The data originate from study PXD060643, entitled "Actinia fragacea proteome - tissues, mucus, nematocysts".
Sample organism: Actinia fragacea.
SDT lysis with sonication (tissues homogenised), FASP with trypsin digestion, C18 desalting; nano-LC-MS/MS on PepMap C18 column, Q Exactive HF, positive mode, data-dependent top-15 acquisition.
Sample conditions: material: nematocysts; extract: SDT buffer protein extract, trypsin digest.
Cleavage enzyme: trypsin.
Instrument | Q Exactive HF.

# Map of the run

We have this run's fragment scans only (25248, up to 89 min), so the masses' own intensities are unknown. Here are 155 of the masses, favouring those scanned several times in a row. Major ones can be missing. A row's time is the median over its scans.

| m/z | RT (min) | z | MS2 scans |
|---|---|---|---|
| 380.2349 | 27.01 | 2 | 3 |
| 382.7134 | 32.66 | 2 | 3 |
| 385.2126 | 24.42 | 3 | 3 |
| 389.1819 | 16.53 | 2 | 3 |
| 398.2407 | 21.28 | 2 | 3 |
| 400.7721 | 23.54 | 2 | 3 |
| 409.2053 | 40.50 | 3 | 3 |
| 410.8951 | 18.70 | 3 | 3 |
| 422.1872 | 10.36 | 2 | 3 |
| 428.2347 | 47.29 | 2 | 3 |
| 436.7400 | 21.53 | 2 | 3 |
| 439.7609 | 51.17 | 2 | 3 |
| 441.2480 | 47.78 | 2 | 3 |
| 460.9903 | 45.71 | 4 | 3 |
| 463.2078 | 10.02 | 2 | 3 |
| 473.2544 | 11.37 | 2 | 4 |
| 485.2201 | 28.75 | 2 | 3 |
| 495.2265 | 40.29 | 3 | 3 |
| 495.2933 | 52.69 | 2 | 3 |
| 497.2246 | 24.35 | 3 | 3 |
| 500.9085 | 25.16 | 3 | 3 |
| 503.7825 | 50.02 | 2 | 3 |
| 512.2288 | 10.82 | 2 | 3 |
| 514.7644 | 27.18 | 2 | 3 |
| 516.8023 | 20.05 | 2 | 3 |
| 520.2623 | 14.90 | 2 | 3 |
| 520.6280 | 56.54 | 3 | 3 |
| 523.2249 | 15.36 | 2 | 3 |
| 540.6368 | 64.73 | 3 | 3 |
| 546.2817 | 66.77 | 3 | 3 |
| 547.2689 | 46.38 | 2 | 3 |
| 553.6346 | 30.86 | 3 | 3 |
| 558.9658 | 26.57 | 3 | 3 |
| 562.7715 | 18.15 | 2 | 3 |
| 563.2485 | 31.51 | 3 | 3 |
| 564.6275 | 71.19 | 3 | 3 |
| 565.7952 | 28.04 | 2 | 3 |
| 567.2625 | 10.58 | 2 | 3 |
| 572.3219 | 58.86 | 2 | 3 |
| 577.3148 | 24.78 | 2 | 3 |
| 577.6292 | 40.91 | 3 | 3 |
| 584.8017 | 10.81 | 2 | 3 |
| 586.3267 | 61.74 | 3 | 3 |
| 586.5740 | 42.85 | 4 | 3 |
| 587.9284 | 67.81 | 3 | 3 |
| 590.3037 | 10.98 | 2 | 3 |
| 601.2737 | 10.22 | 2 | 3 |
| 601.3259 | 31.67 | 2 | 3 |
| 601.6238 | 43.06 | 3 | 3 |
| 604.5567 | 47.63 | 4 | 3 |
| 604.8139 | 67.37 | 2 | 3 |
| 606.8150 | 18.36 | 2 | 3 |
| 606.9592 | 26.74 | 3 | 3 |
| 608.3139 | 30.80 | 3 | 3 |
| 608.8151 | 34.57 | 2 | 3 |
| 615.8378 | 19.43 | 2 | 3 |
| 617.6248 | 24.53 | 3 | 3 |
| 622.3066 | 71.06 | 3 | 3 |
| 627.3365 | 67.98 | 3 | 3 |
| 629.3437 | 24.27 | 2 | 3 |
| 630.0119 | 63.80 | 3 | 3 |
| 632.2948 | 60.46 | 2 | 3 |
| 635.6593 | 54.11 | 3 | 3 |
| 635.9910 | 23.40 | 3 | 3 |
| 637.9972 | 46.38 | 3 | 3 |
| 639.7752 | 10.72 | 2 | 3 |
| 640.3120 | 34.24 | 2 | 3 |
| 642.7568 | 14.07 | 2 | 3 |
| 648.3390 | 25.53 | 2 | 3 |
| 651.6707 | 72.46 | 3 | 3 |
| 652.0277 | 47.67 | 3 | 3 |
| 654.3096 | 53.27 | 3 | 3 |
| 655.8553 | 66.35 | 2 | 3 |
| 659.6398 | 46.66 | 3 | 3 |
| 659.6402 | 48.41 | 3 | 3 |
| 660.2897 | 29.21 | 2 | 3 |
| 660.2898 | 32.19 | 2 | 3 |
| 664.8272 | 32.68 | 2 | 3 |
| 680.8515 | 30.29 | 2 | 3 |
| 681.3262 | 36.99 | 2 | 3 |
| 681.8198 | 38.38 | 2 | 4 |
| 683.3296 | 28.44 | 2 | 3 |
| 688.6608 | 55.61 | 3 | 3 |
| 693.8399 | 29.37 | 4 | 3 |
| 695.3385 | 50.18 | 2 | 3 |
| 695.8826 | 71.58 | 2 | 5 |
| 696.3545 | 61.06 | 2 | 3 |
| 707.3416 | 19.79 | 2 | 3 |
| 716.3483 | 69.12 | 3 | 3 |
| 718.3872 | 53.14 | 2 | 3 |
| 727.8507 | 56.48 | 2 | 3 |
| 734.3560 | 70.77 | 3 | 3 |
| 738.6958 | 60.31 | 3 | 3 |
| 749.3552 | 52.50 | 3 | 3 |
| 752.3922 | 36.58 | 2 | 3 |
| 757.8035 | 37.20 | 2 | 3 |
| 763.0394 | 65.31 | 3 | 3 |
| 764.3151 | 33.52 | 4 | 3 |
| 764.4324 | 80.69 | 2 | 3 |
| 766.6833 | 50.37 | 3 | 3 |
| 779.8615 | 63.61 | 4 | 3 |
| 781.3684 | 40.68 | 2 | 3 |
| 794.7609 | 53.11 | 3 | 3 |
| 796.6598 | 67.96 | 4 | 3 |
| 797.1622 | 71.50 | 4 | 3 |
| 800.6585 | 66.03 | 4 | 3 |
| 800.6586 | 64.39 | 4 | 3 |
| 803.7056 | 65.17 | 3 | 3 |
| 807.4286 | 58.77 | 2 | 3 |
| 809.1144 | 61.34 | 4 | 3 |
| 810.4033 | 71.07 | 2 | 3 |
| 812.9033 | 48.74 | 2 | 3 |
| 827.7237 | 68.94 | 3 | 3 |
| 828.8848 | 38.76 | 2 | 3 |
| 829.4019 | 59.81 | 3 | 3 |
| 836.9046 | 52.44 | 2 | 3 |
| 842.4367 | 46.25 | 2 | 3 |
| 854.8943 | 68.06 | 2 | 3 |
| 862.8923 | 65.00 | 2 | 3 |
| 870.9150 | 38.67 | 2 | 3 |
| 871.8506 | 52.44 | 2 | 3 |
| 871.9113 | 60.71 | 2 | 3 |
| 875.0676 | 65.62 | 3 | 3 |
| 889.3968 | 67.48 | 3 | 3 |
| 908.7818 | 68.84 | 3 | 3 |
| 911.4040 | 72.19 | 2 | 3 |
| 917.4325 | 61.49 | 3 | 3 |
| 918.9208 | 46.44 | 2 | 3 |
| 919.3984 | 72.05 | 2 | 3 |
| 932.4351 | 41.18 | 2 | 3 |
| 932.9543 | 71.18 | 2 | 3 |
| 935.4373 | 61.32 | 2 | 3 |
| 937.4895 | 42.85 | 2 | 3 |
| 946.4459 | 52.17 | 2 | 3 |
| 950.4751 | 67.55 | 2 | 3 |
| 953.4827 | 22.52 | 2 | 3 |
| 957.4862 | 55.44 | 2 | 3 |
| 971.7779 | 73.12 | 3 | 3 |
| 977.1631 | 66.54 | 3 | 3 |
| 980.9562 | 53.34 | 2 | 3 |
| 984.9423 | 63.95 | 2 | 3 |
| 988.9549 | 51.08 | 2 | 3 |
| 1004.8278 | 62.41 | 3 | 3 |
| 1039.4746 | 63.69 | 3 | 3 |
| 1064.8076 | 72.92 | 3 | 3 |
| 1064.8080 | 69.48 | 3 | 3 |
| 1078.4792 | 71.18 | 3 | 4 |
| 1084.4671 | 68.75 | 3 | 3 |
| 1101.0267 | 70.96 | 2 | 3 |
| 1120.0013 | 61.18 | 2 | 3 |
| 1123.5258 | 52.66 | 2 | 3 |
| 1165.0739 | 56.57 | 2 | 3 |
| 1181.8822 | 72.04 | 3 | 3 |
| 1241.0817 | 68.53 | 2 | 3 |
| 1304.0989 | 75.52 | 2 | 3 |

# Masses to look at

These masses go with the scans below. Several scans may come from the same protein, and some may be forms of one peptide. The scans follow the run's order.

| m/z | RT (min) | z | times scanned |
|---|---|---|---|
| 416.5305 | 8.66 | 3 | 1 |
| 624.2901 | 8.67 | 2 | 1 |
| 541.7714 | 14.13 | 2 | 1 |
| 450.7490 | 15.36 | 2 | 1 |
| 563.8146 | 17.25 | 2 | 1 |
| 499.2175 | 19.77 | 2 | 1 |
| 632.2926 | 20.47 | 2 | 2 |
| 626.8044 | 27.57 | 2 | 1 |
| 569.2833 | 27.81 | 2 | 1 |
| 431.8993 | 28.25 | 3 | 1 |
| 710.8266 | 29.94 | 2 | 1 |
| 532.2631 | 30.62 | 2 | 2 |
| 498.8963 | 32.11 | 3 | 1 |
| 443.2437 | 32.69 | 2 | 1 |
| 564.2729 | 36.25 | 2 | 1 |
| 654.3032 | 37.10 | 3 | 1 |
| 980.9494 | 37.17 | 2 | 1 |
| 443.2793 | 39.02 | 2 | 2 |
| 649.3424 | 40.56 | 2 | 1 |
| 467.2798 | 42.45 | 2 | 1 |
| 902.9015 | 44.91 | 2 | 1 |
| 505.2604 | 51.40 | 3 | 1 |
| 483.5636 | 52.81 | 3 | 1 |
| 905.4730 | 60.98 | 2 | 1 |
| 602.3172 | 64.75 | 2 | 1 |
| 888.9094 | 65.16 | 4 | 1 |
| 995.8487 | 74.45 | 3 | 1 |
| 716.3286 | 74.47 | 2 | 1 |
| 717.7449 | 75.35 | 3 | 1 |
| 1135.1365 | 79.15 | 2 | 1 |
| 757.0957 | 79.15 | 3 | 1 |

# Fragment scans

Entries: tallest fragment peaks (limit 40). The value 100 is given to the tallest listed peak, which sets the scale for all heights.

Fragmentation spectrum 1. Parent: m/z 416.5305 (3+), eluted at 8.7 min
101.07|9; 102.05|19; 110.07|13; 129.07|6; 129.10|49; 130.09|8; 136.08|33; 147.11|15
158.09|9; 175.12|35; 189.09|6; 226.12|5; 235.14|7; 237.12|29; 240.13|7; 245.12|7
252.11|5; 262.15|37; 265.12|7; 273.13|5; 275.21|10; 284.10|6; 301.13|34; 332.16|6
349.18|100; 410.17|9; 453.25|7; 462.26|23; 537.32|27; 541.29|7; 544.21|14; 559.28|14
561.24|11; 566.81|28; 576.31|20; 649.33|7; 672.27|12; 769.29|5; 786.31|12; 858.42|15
Assignment: YHNEQNLSSR - 0.99
From: Tight junction protein ZO-1-like isoform X1 (LOC116307187, A0A6P8J083, Actinia tenebrosa)
Assigned peaks: 101.07 is imm(Q); 102.05 is imm(E); 110.07 is imm(H); 136.08 is imm(Y); 158.09 is y1-NH3; 175.12 is y1; 245.12 is y2-NH3; 252.11 is internal-HN; 262.15 is y2; 273.13 is a2; 301.13 is b2; 332.16 is y3-NH3; 349.18 is y3; 462.26 is y4; 544.21 is b4; 559.28 is y5-NH3; 576.31 is y5; 672.27 is b5; 769.29 is b6-NH3; 786.31 is b6

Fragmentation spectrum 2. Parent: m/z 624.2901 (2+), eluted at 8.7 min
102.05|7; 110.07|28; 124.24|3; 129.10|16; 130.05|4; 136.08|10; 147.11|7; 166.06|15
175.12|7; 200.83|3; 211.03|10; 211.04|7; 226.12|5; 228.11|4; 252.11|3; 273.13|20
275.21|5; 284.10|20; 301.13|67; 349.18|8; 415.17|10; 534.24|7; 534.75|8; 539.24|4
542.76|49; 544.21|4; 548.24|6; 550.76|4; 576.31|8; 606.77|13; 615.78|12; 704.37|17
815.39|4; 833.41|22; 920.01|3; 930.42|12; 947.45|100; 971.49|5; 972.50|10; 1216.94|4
The same neutral mass as scan 1, in a different charge state and at about the same time. Recurring here: that scan's b2, b4, y1, y3 and y5.
Assignment: YHNEQNLSSR - 0.99
From: Tight junction protein ZO-1-like isoform X1 (LOC116307187, A0A6P8J083, Actinia tenebrosa)
Assigned peaks: 102.05 is imm(E); 110.07 is imm(H); 136.08 is imm(Y); 175.12 is y1; 252.11 is internal-HN; 273.13 is a2; 301.13 is b2; 349.18 is y3; 415.17 is b3; 534.24 is y9-NH3^2; 534.75 is y9-NH3^2 M+1; 542.76 is y9^2; 544.21 is b4; 576.31 is y5; 615.78 is prec-NH3^2; 704.37 is y6; 815.39 is y7-H2O; 833.41 is y7; 930.42 is y8-NH3; 947.45 is y8

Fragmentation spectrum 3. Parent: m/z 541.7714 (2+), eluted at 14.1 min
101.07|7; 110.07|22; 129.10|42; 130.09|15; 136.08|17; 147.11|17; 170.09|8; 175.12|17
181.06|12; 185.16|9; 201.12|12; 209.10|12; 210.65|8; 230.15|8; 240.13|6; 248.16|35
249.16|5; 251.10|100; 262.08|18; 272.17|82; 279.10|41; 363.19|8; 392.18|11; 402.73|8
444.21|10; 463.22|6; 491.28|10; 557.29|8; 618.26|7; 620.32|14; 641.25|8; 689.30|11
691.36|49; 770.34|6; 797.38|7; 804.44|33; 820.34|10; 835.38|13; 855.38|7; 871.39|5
Assignment: DYLAEKDTK - 0.99
From: Tight junction protein ZO-1-like isoform X1 (LOC116307187, A0A6P8J083, Actinia tenebrosa)
Assigned peaks: 129.10 is y1-H2O; 130.09 is y1-NH3; 136.08 is imm(Y); 147.11 is y1; 230.15 is y2-H2O; 248.16 is y2; 251.10 is a2; 279.10 is b2; 363.19 is y3; 392.18 is b3; 402.73 is y7^2; 444.21 is internal-AEKD; 463.22 is b4; 491.28 is y4; 620.32 is y5; 691.36 is y6; 804.44 is y7; 835.38 is b7

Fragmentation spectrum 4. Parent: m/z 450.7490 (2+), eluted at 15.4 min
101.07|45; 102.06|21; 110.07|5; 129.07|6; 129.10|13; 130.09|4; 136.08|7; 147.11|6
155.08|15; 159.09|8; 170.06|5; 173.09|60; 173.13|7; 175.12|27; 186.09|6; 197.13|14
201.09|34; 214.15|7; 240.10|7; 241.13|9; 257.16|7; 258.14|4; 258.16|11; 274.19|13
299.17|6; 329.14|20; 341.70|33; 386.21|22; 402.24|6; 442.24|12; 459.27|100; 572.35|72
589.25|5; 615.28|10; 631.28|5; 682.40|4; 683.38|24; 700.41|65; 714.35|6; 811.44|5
Assignment: AEQLGQVR - 0.99
From: Tight junction protein ZO-1-like isoform X1 (LOC116307187, A0A6P8J083, Actinia tenebrosa)
Assigned peaks: 101.07 is imm(Q); 102.06 is imm(E); 173.09 is a2; 175.12 is y1; 186.09 is internal-GQ; 201.09 is b2; 257.16 is y2-NH3; 274.19 is y2; 299.17 is internal-QLG; 329.14 is b3; 402.24 is y3; 459.27 is y4; 572.35 is y5; 683.38 is y6-NH3; 700.41 is y6; 811.44 is y7-H2O

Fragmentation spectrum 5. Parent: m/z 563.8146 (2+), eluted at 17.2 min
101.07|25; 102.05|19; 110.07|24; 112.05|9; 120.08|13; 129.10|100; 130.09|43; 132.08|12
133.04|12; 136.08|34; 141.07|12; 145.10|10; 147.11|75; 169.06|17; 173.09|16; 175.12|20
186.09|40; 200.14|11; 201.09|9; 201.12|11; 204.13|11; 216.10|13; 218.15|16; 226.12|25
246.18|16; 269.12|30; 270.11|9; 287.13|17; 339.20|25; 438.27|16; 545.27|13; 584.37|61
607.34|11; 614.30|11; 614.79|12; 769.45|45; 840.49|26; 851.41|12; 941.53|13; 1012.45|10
Assignment: ANTAGQPQIVK - 0.99
From: Apolipophorins-like (LOC116289154, A0A6P8H676, Actinia tenebrosa)
Assigned peaks: 101.07 is imm(Q); 129.10 is y1-H2O; 130.09 is y1-NH3; 145.10 is internal-TA-CO; 147.11 is y1; 169.06 is b2-NH3; 173.09 is internal-TA; 186.09 is b2; 216.10 is internal-NT; 226.12 is internal-QP; 246.18 is y2; 269.12 is b3-H2O; 270.11 is b3-NH3; 287.13 is b3; 339.20 is internal-PQI; 438.27 is internal-PQIV; 584.37 is y5; 769.45 is y7; 840.49 is y8; 941.53 is y9

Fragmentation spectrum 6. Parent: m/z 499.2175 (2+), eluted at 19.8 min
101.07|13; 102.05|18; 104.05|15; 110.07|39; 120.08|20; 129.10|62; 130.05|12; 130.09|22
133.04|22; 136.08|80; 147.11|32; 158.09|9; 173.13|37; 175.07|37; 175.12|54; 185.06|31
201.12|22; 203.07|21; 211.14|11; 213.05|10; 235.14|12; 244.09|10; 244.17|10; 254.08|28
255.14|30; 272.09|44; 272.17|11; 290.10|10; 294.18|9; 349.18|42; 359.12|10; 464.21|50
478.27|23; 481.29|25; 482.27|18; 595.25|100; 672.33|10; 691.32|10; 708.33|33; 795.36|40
Assignment: DSSLMDSSR - 0.99
From: Tight junction protein ZO-1-like isoform X1 (LOC116307187, A0A6P8J083, Actinia tenebrosa)
Assigned peaks: 104.05 is imm(M); 158.09 is y1-NH3; 173.13 is internal-SL-CO; 175.07 is a2; 175.12 is y1; 185.06 is b2-H2O; 201.12 is internal-SL; 203.07 is b2; 272.09 is b3-H2O; 290.10 is b3; 349.18 is y3; 464.21 is y4; 595.25 is y5; 708.33 is y6; 795.36 is y7

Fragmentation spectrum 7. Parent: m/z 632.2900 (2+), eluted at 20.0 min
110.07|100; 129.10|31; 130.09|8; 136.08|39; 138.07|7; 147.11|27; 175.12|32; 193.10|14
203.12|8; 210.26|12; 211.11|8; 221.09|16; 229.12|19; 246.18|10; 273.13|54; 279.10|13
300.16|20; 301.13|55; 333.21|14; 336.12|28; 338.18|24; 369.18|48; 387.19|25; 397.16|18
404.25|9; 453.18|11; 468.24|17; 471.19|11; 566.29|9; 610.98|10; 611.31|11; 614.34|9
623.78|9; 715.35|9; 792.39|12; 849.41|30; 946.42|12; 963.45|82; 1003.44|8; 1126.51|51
Assignment: HYNGPEVEYR - 0.99
From: Tight junction protein ZO-1-like isoform X1 (LOC116307187, A0A6P8J083, Actinia tenebrosa)
Assigned peaks: 110.07 is imm(H); 136.08 is imm(Y); 175.12 is y1; 211.11 is internal-EV-H2O; 229.12 is internal-EV; 273.13 is a2; 301.13 is b2; 338.18 is y2; 397.16 is b3-H2O; 566.29 is y4; 623.78 is prec-NH3^2; 792.39 is y6; 849.41 is y7; 946.42 is y8-NH3; 963.45 is y8; 1126.51 is y9

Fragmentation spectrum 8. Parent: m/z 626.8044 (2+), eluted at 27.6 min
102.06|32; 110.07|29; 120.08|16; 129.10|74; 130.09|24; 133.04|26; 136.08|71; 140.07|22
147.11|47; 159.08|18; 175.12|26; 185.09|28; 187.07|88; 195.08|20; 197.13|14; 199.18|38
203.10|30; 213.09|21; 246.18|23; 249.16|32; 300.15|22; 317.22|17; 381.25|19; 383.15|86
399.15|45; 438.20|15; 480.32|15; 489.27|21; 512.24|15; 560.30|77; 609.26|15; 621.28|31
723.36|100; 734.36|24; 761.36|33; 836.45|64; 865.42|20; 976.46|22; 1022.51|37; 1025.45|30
Assignment: ETGELYANEVK - 0.99
From: Ethanolamine-phosphate phospho-lyase-like (LOC116291063, A0A6P8HC87, Actinia tenebrosa)
Assigned peaks: 102.06 is a1; 129.10 is y1-H2O; 130.09 is y1-NH3; 136.08 is imm(Y); 147.11 is y1; 159.08 is internal-TG; 187.07 is internal-GE; 203.10 is a2; 213.09 is b2-H2O; 246.18 is y2; 300.15 is internal-GEL; 399.15 is b4-H2O; 489.27 is y4; 512.24 is b5-H2O; 560.30 is y5; 723.36 is y6; 836.45 is y7; 1022.51 is y9

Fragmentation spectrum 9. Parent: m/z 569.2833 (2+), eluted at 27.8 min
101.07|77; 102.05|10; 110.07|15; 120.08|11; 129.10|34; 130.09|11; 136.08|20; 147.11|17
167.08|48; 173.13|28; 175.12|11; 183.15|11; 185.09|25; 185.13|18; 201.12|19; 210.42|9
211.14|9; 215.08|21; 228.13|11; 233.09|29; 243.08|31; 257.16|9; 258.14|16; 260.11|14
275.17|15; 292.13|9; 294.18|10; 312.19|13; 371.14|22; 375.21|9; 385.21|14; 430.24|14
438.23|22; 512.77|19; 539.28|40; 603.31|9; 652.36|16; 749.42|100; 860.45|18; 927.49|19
Assignment: EMQPLTYQK - 0.99
From: Enoyl-CoA hydratase, mitochondrial (LOC116298439, A0A6P8IBE5, Actinia tenebrosa)
Assigned peaks: 101.07 is imm(Q); 102.05 is a1; 129.10 is y1-H2O; 130.09 is y1-NH3; 136.08 is imm(Y); 147.11 is y1; 183.15 is internal-PL-CO; 211.14 is internal-PL; 233.09 is a2; 243.08 is b2-H2O; 257.16 is y2-H2O; 258.14 is y2-NH3; 260.11 is internal-MQ; 275.17 is y2; 292.13 is internal-YQ; 294.18 is internal-PLT-H2O; 312.19 is internal-PLT; 371.14 is b3-H2O; 375.21 is y6^2; 430.24 is y7-H2O^2; 438.23 is y3; 539.28 is y4; 603.31 is internal-PLTYQ; 652.36 is y5; 749.42 is y6; 860.45 is y7-NH3

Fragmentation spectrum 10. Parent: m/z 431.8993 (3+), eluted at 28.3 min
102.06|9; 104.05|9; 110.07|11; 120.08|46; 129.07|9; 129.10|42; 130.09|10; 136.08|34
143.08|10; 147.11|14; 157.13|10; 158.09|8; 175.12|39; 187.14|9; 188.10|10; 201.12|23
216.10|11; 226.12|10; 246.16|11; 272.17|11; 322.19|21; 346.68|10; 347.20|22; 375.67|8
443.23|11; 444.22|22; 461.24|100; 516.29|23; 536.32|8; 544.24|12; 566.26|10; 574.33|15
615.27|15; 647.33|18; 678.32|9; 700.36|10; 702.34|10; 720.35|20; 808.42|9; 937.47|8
Assignment: LDKESFINTAR - 0.99
From: Tight junction protein ZO-1-like isoform X1 (LOC116307187, A0A6P8J083, Actinia tenebrosa)
Assigned peaks: 102.06 is imm(E); 120.08 is imm(F); 158.09 is y1-NH3; 175.12 is y1; 188.10 is internal-NT-CO; 201.12 is a2; 216.10 is internal-NT; 246.16 is y2; 347.20 is y3; 443.23 is y4-H2O; 444.22 is y4-NH3; 461.24 is y4; 574.33 is y5; 702.34 is b6-H2O; 720.35 is b6; 808.42 is y7; 937.47 is y8

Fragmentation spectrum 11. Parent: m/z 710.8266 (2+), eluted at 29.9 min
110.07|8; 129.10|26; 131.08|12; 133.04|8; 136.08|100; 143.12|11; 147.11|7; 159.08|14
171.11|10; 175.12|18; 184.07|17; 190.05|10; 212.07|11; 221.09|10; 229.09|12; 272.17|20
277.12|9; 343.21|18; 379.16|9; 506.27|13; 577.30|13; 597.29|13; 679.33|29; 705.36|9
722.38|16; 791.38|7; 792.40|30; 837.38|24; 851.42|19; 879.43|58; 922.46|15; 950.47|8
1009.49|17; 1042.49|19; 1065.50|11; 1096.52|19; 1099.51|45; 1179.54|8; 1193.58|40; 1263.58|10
Assignment: SAYGYSSQAYAPR - 0.99
From: Tight junction protein ZO-1-like isoform X1 (LOC116307187, A0A6P8J083, Actinia tenebrosa)
Assigned peaks: 131.08 is a2; 136.08 is imm(Y); 159.08 is b2; 175.12 is y1; 221.09 is internal-YG; 272.17 is y2; 343.21 is y3; 379.16 is b4; 506.27 is y4; 577.30 is y5; 705.36 is y6; 792.40 is y7; 879.43 is y8; 1042.49 is y9; 1099.51 is y10

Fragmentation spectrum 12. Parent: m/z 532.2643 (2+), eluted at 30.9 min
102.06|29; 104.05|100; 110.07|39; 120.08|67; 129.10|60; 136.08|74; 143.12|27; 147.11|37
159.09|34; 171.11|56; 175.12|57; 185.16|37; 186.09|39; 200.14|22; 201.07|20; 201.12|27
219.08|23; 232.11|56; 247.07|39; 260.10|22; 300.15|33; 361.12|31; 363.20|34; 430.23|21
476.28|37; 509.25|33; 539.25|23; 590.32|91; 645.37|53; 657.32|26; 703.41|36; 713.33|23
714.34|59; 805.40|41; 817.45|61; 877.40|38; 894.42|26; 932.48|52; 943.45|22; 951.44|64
Assignment: MDNLNLSTR - 0.99
From: Tight junction protein ZO-1-like isoform X1 (LOC116307187, A0A6P8J083, Actinia tenebrosa)
Assigned peaks: 104.05 is imm(M); 175.12 is y1; 219.08 is a2; 247.07 is b2; 361.12 is b3; 363.20 is y3; 476.28 is y4; 590.32 is y5; 703.41 is y6; 817.45 is y7; 932.48 is y8

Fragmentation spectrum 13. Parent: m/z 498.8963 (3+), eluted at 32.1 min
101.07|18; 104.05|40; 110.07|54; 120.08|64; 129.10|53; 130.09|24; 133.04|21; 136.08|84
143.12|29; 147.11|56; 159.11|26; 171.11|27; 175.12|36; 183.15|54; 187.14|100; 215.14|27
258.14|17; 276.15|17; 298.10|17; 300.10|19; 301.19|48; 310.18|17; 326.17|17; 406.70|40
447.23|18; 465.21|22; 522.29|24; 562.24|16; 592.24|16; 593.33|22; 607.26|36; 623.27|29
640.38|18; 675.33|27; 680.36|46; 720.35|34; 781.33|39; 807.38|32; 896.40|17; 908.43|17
Assignment: TPLDC[Carbamidomethyl]TSLC[Carbamidomethyl]HYK - 0.99
From: Apolipophorins-like (LOC116289154, A0A6P8H676, Actinia tenebrosa)
Assigned peaks: 110.07 is imm(H); 129.10 is y1-H2O; 130.09 is y1-NH3; 133.04 is imm(C(cam)); 136.08 is imm(Y); 147.11 is y1; 171.11 is a2; 310.18 is y2; 326.17 is internal-PLD; 447.23 is y3; 465.21 is y11^3; 592.24 is y9^2; 607.26 is y4; 720.35 is y5; 807.38 is y6; 908.43 is y7

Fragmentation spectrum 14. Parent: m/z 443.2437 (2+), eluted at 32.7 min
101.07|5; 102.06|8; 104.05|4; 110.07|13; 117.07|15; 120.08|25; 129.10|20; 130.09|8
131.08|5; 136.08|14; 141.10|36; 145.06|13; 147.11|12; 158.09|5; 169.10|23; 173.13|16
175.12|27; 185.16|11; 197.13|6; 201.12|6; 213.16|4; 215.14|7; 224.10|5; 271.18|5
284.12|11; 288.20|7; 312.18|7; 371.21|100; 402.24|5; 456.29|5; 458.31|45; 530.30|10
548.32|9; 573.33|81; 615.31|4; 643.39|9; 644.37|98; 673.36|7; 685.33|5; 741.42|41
Assignment: GSPADGLLR - 0.99
From: Tight junction protein ZO-1-like isoform X1 (LOC116307187, A0A6P8J083, Actinia tenebrosa)
Assigned peaks: 117.07 is a2; 141.10 is internal-PA-CO; 145.06 is b2; 158.09 is y1-NH3; 169.10 is internal-PA; 175.12 is y1; 224.10 is b3-H2O; 271.18 is y2-NH3; 284.12 is internal-PAD; 288.20 is y2; 371.21 is y7^2; 458.31 is y4; 573.33 is y5; 644.37 is y6; 741.42 is y7

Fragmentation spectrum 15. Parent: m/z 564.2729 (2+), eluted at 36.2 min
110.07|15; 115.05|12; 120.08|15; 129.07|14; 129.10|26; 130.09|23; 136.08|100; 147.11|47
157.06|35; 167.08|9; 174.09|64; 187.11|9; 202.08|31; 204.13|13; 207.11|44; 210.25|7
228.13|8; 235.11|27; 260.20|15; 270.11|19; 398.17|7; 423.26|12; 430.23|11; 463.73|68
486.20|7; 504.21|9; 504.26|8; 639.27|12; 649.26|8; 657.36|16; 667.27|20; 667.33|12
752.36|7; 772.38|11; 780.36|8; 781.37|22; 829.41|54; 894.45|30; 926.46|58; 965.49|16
Assignment: NSPGDSFYIK - 0.99
From: Tight junction protein ZO-1-like isoform X1 (LOC116307187, A0A6P8J083, Actinia tenebrosa)
Assigned peaks: 120.08 is imm(F); 129.10 is y1-H2O; 130.09 is y1-NH3; 136.08 is imm(Y); 147.11 is y1; 174.09 is a2; 202.08 is b2; 260.20 is y2; 270.11 is internal-PGD; 398.17 is internal-SFY; 423.26 is y3; 463.73 is y8^2; 504.21 is internal-PGDSF; 657.36 is y5; 667.27 is internal-PGDSFY; 772.38 is y6; 829.41 is y7; 926.46 is y8
Likely co-fragmented peptide: YALNYEEVK, charge 2, m/z 564.78; its peaks: 235.11 is b2; 504.26 is y4; 667.33 is y5; 781.37 is y6; 894.45 is y7; 965.49 is y8

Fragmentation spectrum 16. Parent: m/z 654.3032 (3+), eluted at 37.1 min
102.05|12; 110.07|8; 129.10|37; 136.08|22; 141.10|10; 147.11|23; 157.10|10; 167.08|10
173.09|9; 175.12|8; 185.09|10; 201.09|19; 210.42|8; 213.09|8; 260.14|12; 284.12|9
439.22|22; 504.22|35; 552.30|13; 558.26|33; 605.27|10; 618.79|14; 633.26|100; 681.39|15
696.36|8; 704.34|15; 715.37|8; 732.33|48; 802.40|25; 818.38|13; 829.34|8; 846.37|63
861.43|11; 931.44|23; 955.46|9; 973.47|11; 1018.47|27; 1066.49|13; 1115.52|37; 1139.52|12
Assignment: RTMDEVNPSESYIYEK - 0.99
From: Tight junction protein ZO-1-like isoform X1 (LOC116307187, A0A6P8J083, Actinia tenebrosa)
Assigned peaks: 102.05 is imm(E); 129.10 is y1-H2O; 136.08 is imm(Y); 147.11 is y1; 157.10 is internal-PS-CO; 167.08 is internal-PS-H2O; 185.09 is internal-PS; 439.22 is y3; 504.22 is b4; 552.30 is y4; 558.26 is y9^2; 605.27 is a5; 633.26 is b5; 704.34 is a6; 715.37 is y5; 732.33 is b6; 802.40 is y6; 818.38 is a7; 829.34 is b7-NH3; 846.37 is b7; 931.44 is y7; 1018.47 is y8; 1115.52 is y9

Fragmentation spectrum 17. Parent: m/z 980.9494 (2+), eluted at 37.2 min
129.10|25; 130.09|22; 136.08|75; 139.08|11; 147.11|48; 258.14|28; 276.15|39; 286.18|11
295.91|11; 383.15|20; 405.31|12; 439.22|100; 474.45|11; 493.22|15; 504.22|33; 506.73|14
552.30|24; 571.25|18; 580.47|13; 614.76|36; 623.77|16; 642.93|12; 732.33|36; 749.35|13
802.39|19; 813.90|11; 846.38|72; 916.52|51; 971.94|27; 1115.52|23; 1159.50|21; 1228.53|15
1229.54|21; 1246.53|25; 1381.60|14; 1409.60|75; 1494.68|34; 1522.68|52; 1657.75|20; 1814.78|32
The same neutral mass as scan 16, at another charge and at about the same time. Recurring here: that scan's b4, b6, b7, y1, y3, y4, y6 and y9.
Assignment: RTMDEVNPSESYIYEK - 0.99
From: Tight junction protein ZO-1-like isoform X1 (LOC116307187, A0A6P8J083, Actinia tenebrosa)
Assigned peaks: 129.10 is y1-H2O; 130.09 is y1-NH3; 136.08 is imm(Y); 147.11 is y1; 258.14 is y2-H2O; 276.15 is y2; 439.22 is y3; 504.22 is b4; 506.73 is b9-H2O^2; 552.30 is y4; 571.25 is b10-H2O^2; 614.76 is b11-H2O^2; 623.77 is b11^2; 732.33 is b6; 802.39 is y6; 846.38 is b7; 971.94 is prec-H2O^2; 1115.52 is y9; 1159.50 is b10; 1228.53 is b11-H2O; 1229.54 is b11-H2O M+1; 1246.53 is b11; 1381.60 is a12; 1409.60 is b12; 1494.68 is a13; 1522.68 is b13; 1814.78 is b15

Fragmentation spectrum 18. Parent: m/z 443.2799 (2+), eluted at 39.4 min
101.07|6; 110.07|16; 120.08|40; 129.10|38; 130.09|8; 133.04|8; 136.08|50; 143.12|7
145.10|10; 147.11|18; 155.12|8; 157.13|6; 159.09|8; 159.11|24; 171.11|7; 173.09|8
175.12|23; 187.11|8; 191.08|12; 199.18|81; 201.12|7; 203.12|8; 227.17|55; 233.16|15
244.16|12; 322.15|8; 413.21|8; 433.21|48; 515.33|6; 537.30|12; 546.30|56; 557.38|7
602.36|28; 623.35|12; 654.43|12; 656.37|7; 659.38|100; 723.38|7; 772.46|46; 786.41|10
Assignment: ILLIGNSR - 0.80; else LLINREK - 0.15
Different peptides fit this precursor.
From: PAN2-PAN3 deadenylation complex subunit PAN3 (LOC116290611, A0A6P8HD12, Actinia tenebrosa), if the peptide is right
Assigned peaks (best match): 143.12 is internal-IG-CO; 171.11 is internal-IG; 175.12 is y1; 199.18 is a2; 227.17 is b2; 433.21 is y4; 546.30 is y5; 659.38 is y6; 772.46 is y7

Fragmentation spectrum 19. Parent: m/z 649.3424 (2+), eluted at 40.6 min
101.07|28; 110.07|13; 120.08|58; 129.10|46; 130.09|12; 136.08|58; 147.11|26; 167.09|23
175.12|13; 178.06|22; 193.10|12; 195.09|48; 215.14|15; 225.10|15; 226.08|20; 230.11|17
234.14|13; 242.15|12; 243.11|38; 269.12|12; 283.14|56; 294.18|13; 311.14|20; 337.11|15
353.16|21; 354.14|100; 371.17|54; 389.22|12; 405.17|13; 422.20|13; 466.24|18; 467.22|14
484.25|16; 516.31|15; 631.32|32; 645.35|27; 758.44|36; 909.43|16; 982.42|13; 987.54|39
Assignment: FYTQLEAAQVK - 0.99
From: PAN2-PAN3 deadenylation complex subunit PAN3 (LOC116290611, A0A6P8HD12, Actinia tenebrosa)
Assigned peaks: 101.07 is imm(Q); 120.08 is imm(F); 129.10 is y1-H2O; 130.09 is y1-NH3; 136.08 is imm(Y); 147.11 is y1; 283.14 is a2; 311.14 is b2; 516.31 is y5; 645.35 is y6; 758.44 is y7; 987.54 is y9

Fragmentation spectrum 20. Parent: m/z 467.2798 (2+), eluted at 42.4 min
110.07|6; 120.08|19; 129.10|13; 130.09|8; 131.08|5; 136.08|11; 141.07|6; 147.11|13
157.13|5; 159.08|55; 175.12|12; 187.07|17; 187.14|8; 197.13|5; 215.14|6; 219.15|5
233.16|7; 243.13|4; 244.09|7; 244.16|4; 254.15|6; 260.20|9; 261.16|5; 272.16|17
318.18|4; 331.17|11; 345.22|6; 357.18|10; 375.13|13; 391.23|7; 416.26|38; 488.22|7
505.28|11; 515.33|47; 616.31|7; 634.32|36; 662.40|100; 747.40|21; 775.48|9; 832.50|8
Assignment: TGIFVAAVR - 0.99
From: Tight junction protein ZO-1-like isoform X1 (LOC116307187, A0A6P8J083, Actinia tenebrosa)
Assigned peaks: 120.08 is imm(F); 131.08 is a2; 141.07 is b2-H2O; 159.08 is b2; 175.12 is y1; 233.16 is internal-IF-CO; 244.16 is a3; 254.15 is b3-H2O; 261.16 is internal-IF; 272.16 is b3; 318.18 is internal-GIF; 345.22 is y3; 416.26 is y4; 515.33 is y5; 662.40 is y6; 775.48 is y7; 832.50 is y8

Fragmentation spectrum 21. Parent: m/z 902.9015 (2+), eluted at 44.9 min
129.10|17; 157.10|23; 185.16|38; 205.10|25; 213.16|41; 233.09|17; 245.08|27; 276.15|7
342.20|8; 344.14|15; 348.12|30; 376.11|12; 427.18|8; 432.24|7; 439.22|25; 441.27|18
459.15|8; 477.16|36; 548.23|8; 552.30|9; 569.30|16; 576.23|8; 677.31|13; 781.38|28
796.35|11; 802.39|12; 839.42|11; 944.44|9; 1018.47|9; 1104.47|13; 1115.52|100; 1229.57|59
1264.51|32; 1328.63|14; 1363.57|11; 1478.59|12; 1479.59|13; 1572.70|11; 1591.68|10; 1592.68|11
Compared with scan 17, this peptide measures about 156.10 Da lighter. Shared peaks include scan 17's y2, y3, y4, y6 and y9. Moved by the same mass: that scan's b4 to 348.12 (b3 here), b6 to 576.23 (b5 here).
Assignment: TMDEVNPSESYIYEK - 0.99
From: Tight junction protein ZO-1-like isoform X1 (LOC116307187, A0A6P8J083, Actinia tenebrosa)
Assigned peaks: 129.10 is y1-H2O; 205.10 is a2; 233.09 is b2; 245.08 is internal-DE; 276.15 is y2; 344.14 is internal-DEV; 348.12 is b3; 376.11 is internal-MDE; 439.22 is y3; 459.15 is b4-H2O; 477.16 is b4; 548.23 is a5; 552.30 is y4; 576.23 is b5; 677.31 is internal-PSESYI; 802.39 is y6; 1018.47 is y8; 1115.52 is y9; 1229.57 is y10; 1328.63 is y11; 1572.70 is y13

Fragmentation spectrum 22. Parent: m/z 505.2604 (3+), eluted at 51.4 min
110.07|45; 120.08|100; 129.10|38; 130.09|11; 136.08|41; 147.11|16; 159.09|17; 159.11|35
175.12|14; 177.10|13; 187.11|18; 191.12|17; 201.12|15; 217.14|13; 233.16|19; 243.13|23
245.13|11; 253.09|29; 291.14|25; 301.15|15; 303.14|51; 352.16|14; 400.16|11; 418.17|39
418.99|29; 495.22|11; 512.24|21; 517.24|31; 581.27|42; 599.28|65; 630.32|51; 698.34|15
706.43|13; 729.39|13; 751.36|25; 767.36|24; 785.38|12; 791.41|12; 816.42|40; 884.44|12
Assignment: KGDPNSVSVLVDHF - 0.99
From: Tight junction protein ZO-1-like isoform X1 (LOC116307187, A0A6P8J083, Actinia tenebrosa)
Assigned peaks: 110.07 is imm(H); 120.08 is imm(F); 159.11 is internal-SV-CO; 187.11 is internal-SV; 253.09 is internal-DH; 291.14 is b6-H2O^2; 301.15 is b3; 303.14 is y2; 352.16 is internal-VDH; 400.16 is y3-H2O; 418.17 is y3; 495.22 is b5-NH3; 512.24 is b5; 517.24 is y4; 581.27 is b6-H2O; 599.28 is b6; 630.32 is y5; 698.34 is b7; 729.39 is y6; 767.36 is b8-H2O; 785.38 is b8; 816.42 is y7; 884.44 is b9

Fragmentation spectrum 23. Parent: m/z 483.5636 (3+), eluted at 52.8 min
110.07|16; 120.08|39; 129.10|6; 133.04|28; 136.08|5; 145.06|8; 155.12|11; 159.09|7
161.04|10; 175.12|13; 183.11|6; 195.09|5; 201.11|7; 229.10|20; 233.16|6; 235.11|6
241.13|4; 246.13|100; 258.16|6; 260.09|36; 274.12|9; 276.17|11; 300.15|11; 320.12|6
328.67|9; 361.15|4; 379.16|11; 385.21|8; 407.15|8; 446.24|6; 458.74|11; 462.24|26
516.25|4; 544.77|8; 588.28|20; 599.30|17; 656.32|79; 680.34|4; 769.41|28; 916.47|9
Assignment: C[Carbamidomethyl]LSGDFLGHWTR - 0.99
From: Enoyl-CoA hydratase, mitochondrial (LOC116298439, A0A6P8IBE5, Actinia tenebrosa)
Assigned peaks: 110.07 is imm(H); 120.08 is imm(F); 133.04 is a1; 145.06 is internal-SG; 159.09 is imm(W); 175.12 is y1; 195.09 is internal-GH; 246.13 is a2; 260.09 is internal-SGD; 274.12 is b2; 276.17 is y2; 300.15 is y4^2; 320.12 is internal-GDF; 328.67 is y5^2; 361.15 is b3; 385.21 is y6^2; 407.15 is internal-SGDF; 458.74 is y7^2; 462.24 is y3; 516.25 is y8^2; 544.77 is y9^2; 588.28 is y10^2; 599.30 is y4; 656.32 is y5; 769.41 is y6; 916.47 is y7

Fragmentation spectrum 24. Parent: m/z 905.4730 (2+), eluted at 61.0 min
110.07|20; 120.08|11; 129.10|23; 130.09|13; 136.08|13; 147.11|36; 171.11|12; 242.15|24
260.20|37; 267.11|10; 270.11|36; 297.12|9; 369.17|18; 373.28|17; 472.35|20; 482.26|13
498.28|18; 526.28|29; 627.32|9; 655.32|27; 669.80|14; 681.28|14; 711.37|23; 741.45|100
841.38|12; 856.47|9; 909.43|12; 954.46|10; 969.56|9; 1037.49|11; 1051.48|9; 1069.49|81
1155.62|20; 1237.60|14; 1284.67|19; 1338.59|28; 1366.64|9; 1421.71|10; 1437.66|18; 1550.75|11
Assignment: GLAFHEGELDPGDVILK - 0.99
From: Tight junction protein ZO-1-like isoform X1 (LOC116307187, A0A6P8J083, Actinia tenebrosa)
Assigned peaks: 110.07 is imm(H); 120.08 is imm(F); 129.10 is y1-H2O; 130.09 is y1-NH3; 147.11 is y1; 171.11 is b2; 242.15 is b3; 260.20 is y2; 267.11 is internal-HE; 270.11 is internal-DPG; 369.17 is internal-PGDV; 373.28 is y3; 472.35 is y4; 482.26 is internal-PGDVI; 498.28 is a5; 526.28 is b5; 627.32 is a6; 655.32 is b6; 669.80 is b13^2; 711.37 is y13^2; 741.45 is y7; 841.38 is b8; 856.47 is y8; 954.46 is b9; 969.56 is y9; 1051.48 is b10-H2O; 1069.49 is b10; 1155.62 is y11; 1284.67 is y12; 1338.59 is b13; 1421.71 is y13; 1437.66 is b14; 1550.75 is b15

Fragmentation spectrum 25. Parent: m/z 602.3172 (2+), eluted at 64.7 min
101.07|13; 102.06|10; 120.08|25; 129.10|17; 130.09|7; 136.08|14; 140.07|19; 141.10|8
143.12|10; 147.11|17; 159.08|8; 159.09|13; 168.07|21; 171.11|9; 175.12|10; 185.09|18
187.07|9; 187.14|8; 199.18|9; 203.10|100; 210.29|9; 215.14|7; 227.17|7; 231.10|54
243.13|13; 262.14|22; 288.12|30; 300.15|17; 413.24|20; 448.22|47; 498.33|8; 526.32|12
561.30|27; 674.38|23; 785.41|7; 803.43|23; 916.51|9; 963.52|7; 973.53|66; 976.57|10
Assignment: TEGLELLWDK - 0.99
From: Apolipophorins-like (LOC116289154, A0A6P8H676, Actinia tenebrosa)
Assigned peaks: 102.06 is imm(E); 129.10 is y1-H2O; 130.09 is y1-NH3; 143.12 is internal-GL-CO; 147.11 is y1; 159.08 is internal-EG-CO; 159.09 is imm(W); 171.11 is internal-GL; 187.07 is internal-EG; 199.18 is internal-LL-CO; 203.10 is a2; 215.14 is internal-LE-CO; 227.17 is internal-LL; 231.10 is b2; 243.13 is internal-LE; 262.14 is y2; 288.12 is b3; 300.15 is internal-EGL; 413.24 is internal-GLEL; 448.22 is y3; 561.30 is y4; 674.38 is y5; 785.41 is y6-H2O; 803.43 is y6; 916.51 is y7; 973.53 is y8

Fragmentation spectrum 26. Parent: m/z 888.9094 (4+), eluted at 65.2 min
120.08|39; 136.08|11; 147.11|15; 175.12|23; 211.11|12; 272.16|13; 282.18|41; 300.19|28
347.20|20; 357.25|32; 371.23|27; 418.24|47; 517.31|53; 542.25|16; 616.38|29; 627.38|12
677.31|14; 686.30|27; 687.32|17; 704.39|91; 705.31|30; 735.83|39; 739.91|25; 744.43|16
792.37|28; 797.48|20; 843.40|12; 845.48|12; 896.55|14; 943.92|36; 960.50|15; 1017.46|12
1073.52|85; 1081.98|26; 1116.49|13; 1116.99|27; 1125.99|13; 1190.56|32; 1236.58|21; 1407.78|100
Assignment: VADFEAHRDDSQVITSDFESLDDDTQVVATAR - 0.90
From: Tight junction protein ZO-1-like isoform X1 (LOC116307187, A0A6P8J083, Actinia tenebrosa)
Assigned peaks: 120.08 is imm(F); 175.12 is y1; 272.16 is internal-VAT; 347.20 is y3; 371.23 is internal-VVAT; 418.24 is y4; 517.31 is y5; 616.38 is y6; 686.30 is b12^2; 687.32 is y13-NH3^2; 735.83 is b13^2; 744.43 is y7; 792.37 is b14^2; 845.48 is y8; 943.92 is b17^2; 960.50 is y9; 1017.46 is b18^2; 1081.98 is b19^2; 1116.49 is b20-H2O^2; 1116.99 is b20-NH3^2; 1190.56 is y11

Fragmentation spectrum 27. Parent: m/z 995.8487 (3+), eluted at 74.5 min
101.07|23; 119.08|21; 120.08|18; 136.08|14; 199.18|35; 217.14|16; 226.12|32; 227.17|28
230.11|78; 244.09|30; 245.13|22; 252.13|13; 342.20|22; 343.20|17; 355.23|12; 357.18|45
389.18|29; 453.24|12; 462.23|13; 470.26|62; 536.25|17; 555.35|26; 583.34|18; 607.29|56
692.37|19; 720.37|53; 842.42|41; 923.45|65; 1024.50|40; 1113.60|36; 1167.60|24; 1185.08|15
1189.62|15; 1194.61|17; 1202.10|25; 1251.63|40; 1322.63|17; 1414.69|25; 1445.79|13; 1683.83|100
Assignment: no peptide assigned

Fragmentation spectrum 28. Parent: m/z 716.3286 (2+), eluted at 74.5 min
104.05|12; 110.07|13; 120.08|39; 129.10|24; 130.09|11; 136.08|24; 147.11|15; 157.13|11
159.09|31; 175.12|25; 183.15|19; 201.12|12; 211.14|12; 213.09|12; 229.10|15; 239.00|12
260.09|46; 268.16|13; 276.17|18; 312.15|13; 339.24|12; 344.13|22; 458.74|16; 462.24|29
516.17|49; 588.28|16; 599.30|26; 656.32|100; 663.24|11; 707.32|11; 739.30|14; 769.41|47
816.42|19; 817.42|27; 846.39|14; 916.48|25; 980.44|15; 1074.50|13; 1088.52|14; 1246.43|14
Compared with scan 23, this peptide measures about 17.03 Da lighter. Recurring here: that scan's y2, y3, y4, y5, y6, y7, y7^2 and y10^2. Moved by the same mass: that scan's b3 to 344.13.
Assignment: C[Pyro-carbamidomethyl]LSGDFLGHWTR - 0.75
From: Enoyl-CoA hydratase, mitochondrial (LOC116298439, A0A6P8IBE5, Actinia tenebrosa), if the peptide is right
Assigned peaks: 110.07 is imm(H); 120.08 is imm(F); 159.09 is imm(W); 175.12 is y1; 201.12 is internal-LS; 229.10 is a2; 260.09 is internal-SGD; 276.17 is y2; 344.13 is b3; 458.74 is y7^2; 462.24 is y3; 516.17 is b5; 588.28 is y10^2; 599.30 is y4; 656.32 is y5; 663.24 is b6; 707.32 is prec-H2O^2; 769.41 is y6; 916.48 is y7; 1088.52 is y9

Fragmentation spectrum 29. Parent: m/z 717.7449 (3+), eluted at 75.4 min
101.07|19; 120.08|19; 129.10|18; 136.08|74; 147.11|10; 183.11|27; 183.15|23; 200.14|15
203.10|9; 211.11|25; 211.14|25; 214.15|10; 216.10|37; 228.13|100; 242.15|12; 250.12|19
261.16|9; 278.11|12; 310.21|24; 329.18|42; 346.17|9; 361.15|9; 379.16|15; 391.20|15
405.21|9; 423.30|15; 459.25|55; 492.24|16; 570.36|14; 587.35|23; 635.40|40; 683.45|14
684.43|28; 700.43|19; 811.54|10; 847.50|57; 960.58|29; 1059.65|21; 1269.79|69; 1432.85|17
Assignment: LNYSQLYPIVLFLKPTNK - 0.99
From: Tight junction protein ZO-1-like isoform X1 (LOC116307187, A0A6P8J083, Actinia tenebrosa)
Assigned peaks: 101.07 is imm(Q); 120.08 is imm(F); 129.10 is y1-H2O; 136.08 is imm(Y); 147.11 is y1; 183.15 is internal-PI-CO; 200.14 is a2; 211.11 is b2-NH3; 211.14 is internal-PI; 214.15 is internal-QL-CO; 216.10 is internal-SQ; 228.13 is b2; 242.15 is internal-QL; 250.12 is internal-NY-CO; 261.16 is y2; 278.11 is internal-NY; 310.21 is internal-PIV; 329.18 is internal-SQL; 361.15 is internal-YSQ-H2O; 379.16 is internal-YSQ; 391.20 is b3; 405.21 is internal-QLY; 423.30 is internal-PIVL; 459.25 is y4; 492.24 is internal-YSQL; 570.36 is internal-PIVLF; 587.35 is y5; 635.40 is y11^2; 683.45 is internal-PIVLFL; 700.43 is y6; 847.50 is y7; 960.58 is y8; 1059.65 is y9; 1269.79 is y11; 1432.85 is y12

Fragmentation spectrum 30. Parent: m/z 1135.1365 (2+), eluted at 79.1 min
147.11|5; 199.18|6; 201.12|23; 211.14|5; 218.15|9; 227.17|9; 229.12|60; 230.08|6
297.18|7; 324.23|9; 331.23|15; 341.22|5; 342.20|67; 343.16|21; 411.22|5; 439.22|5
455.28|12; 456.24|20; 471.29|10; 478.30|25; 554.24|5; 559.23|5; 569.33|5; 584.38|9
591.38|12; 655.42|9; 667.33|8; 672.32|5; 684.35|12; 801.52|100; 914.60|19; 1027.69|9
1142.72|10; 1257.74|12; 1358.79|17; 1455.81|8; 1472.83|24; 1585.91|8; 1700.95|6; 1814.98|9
Assignment: DILLNDLNTDDIIPLLFLAK - 0.99
From: Tight junction protein ZO-1-like isoform X1 (LOC116307187, A0A6P8J083, Actinia tenebrosa)
Assigned peaks: 147.11 is y1; 199.18 is internal-IL-CO; 201.12 is a2; 211.14 is internal-IP; 218.15 is y2; 227.17 is internal-IL; 229.12 is b2; 230.08 is internal-ND; 324.23 is internal-IIP; 331.23 is y3; 341.22 is internal-LLN; 342.20 is b3; 343.16 is internal-LND; 455.28 is b4; 456.24 is internal-LLND; 471.29 is internal-PLLF; 478.30 is y4; 569.33 is b5; 584.38 is internal-PLLFL; 591.38 is y5; 655.42 is internal-PLLFLA; 667.33 is b6-NH3; 684.35 is b6; 801.52 is y7; 914.60 is y8; 1027.69 is y9; 1142.72 is y10; 1257.74 is y11; 1358.79 is y12; 1455.81 is y13-NH3; 1472.83 is y13; 1585.91 is y14; 1700.95 is y15; 1814.98 is y16

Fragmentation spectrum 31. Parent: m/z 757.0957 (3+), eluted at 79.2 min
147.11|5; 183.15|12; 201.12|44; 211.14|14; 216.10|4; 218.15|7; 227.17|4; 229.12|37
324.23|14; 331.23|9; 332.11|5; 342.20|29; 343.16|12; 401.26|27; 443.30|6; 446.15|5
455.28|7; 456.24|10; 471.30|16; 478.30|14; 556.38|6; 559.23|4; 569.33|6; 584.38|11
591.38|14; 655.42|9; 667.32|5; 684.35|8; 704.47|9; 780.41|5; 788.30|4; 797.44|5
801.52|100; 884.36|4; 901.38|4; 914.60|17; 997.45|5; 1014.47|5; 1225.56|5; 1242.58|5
The same neutral mass as scan 30, at another charge and at about the same time. Shared peaks include that scan's b6, y1, y2, y3, y4, y5, y7 and y8.
Assignment: DILLNDLNTDDIIPLLFLAK - 0.99
From: Tight junction protein ZO-1-like isoform X1 (LOC116307187, A0A6P8J083, Actinia tenebrosa)
Assigned peaks: 147.11 is y1; 183.15 is internal-IP-CO; 201.12 is a2; 211.14 is internal-IP; 216.10 is internal-NT; 218.15 is y2; 227.17 is internal-IL; 229.12 is b2; 324.23 is internal-IIP; 331.23 is y3; 332.11 is internal-TDD; 342.20 is b3; 343.16 is internal-LND; 401.26 is y7^2; 446.15 is internal-NTDD; 455.28 is b4; 456.24 is internal-LLND; 471.30 is internal-PLLF; 478.30 is y4; 569.33 is b5; 584.38 is internal-PLLFL; 591.38 is y5; 655.42 is internal-PLLFLA; 667.32 is b6-NH3; 684.35 is b6; 704.47 is y6; 780.41 is b7-NH3; 797.44 is b7; 801.52 is y7; 914.60 is y8; 1225.56 is b11-NH3; 1242.58 is b11

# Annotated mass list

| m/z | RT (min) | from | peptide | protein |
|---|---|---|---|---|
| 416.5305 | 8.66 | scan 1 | YHNEQNLSSR | Tight junction protein ZO-1-like isoform X1 (A0A6P8J083) |
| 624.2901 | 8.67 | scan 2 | YHNEQNLSSR | Tight junction protein ZO-1-like isoform X1 (A0A6P8J083) |
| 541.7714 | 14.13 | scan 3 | DYLAEKDTK | Tight junction protein ZO-1-like isoform X1 (A0A6P8J083) |
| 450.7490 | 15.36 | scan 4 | AEQLGQVR | Tight junction protein ZO-1-like isoform X1 (A0A6P8J083) |
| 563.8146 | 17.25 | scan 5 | ANTAGQPQIVK | Apolipophorins-like (A0A6P8H676) |
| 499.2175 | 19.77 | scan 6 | DSSLMDSSR | Tight junction protein ZO-1-like isoform X1 (A0A6P8J083) |
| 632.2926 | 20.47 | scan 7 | HYNGPEVEYR | Tight junction protein ZO-1-like isoform X1 (A0A6P8J083) |
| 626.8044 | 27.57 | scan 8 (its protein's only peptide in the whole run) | ETGELYANEVK | Ethanolamine-phosphate phospho-lyase-like (A0A6P8HC87) (rests on one peptide) |
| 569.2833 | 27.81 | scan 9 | EMQPLTYQK | Enoyl-CoA hydratase, mitochondrial (A0A6P8IBE5) |
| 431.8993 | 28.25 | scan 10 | LDKESFINTAR | Tight junction protein ZO-1-like isoform X1 (A0A6P8J083) |
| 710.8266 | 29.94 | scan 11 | SAYGYSSQAYAPR | Tight junction protein ZO-1-like isoform X1 (A0A6P8J083) |
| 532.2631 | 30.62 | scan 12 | MDNLNLSTR | Tight junction protein ZO-1-like isoform X1 (A0A6P8J083) |
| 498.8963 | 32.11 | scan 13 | TPLDC[Carbamidomethyl]TSLC[Carbamidomethyl]HYK | Apolipophorins-like (A0A6P8H676) |
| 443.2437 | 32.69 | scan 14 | GSPADGLLR | Tight junction protein ZO-1-like isoform X1 (A0A6P8J083) |
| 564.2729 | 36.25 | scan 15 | NSPGDSFYIK | Tight junction protein ZO-1-like isoform X1 (A0A6P8J083) |
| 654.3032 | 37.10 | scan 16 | RTMDEVNPSESYIYEK | Tight junction protein ZO-1-like isoform X1 (A0A6P8J083) |
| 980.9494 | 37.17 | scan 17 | RTMDEVNPSESYIYEK | Tight junction protein ZO-1-like isoform X1 (A0A6P8J083) |
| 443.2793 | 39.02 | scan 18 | ILLIGNSR (uncertain) | PAN2-PAN3 deadenylation complex subunit PAN3 (A0A6P8HD12), if the peptide is right |
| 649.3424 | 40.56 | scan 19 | FYTQLEAAQVK | PAN2-PAN3 deadenylation complex subunit PAN3 (A0A6P8HD12) |
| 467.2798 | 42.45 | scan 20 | TGIFVAAVR | Tight junction protein ZO-1-like isoform X1 (A0A6P8J083) |
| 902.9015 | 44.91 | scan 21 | TMDEVNPSESYIYEK | Tight junction protein ZO-1-like isoform X1 (A0A6P8J083) |
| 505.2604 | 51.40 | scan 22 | KGDPNSVSVLVDHF | Tight junction protein ZO-1-like isoform X1 (A0A6P8J083) |
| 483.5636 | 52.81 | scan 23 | C[Carbamidomethyl]LSGDFLGHWTR | Enoyl-CoA hydratase, mitochondrial (A0A6P8IBE5) |
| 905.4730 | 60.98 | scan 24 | GLAFHEGELDPGDVILK | Tight junction protein ZO-1-like isoform X1 (A0A6P8J083) |
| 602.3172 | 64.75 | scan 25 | TEGLELLWDK | Apolipophorins-like (A0A6P8H676) |
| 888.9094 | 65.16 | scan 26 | VADFEAHRDDSQVITSDFESLDDDTQVVATAR | Tight junction protein ZO-1-like isoform X1 (A0A6P8J083) |
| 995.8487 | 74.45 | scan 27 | unassigned | - |
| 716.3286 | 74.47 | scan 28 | C[Pyro-carbamidomethyl]LSGDFLGHWTR (uncertain) | Enoyl-CoA hydratase, mitochondrial (A0A6P8IBE5), if the peptide is right |
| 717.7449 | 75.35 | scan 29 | LNYSQLYPIVLFLKPTNK | Tight junction protein ZO-1-like isoform X1 (A0A6P8J083) |
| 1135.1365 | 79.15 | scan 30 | DILLNDLNTDDIIPLLFLAK | Tight junction protein ZO-1-like isoform X1 (A0A6P8J083) |
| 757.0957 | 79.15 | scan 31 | DILLNDLNTDDIIPLLFLAK | Tight junction protein ZO-1-like isoform X1 (A0A6P8J083) |

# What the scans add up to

- Scans 1, 2, 3, 4, 6, 7, 10, 11, 12, 14, 15, 16, 17, 20, 21, 22, 24, 26, 29, 30 and 31: 18 peptides of Tight junction protein ZO-1-like isoform X1 (LOC116307187, A0A6P8J083, Actinia tenebrosa). These scans cover residues 16-35, 101-110, 167-175, 210-225, 267-275, 358-374, 407-415, 644-652, 672-680, 739-748, 806-813, 853-863, 958-975, 1104-1113, 1461-1473, 1524-1555 and 1672-1685 of its 1685 residues.
- Scans 5, 13 and 25: 3 peptides of Apolipophorins-like (LOC116289154, A0A6P8H676, Actinia tenebrosa). These scans cover residues 217-228, 712-721 and 2457-2467 of its 2919 residues.
- Scans 9 and 23: 2 peptides of Enoyl-CoA hydratase, mitochondrial (LOC116298439, A0A6P8IBE5, Actinia tenebrosa). These scans cover residues 106-126 of its 294 residues. Scan 28 may belong here too.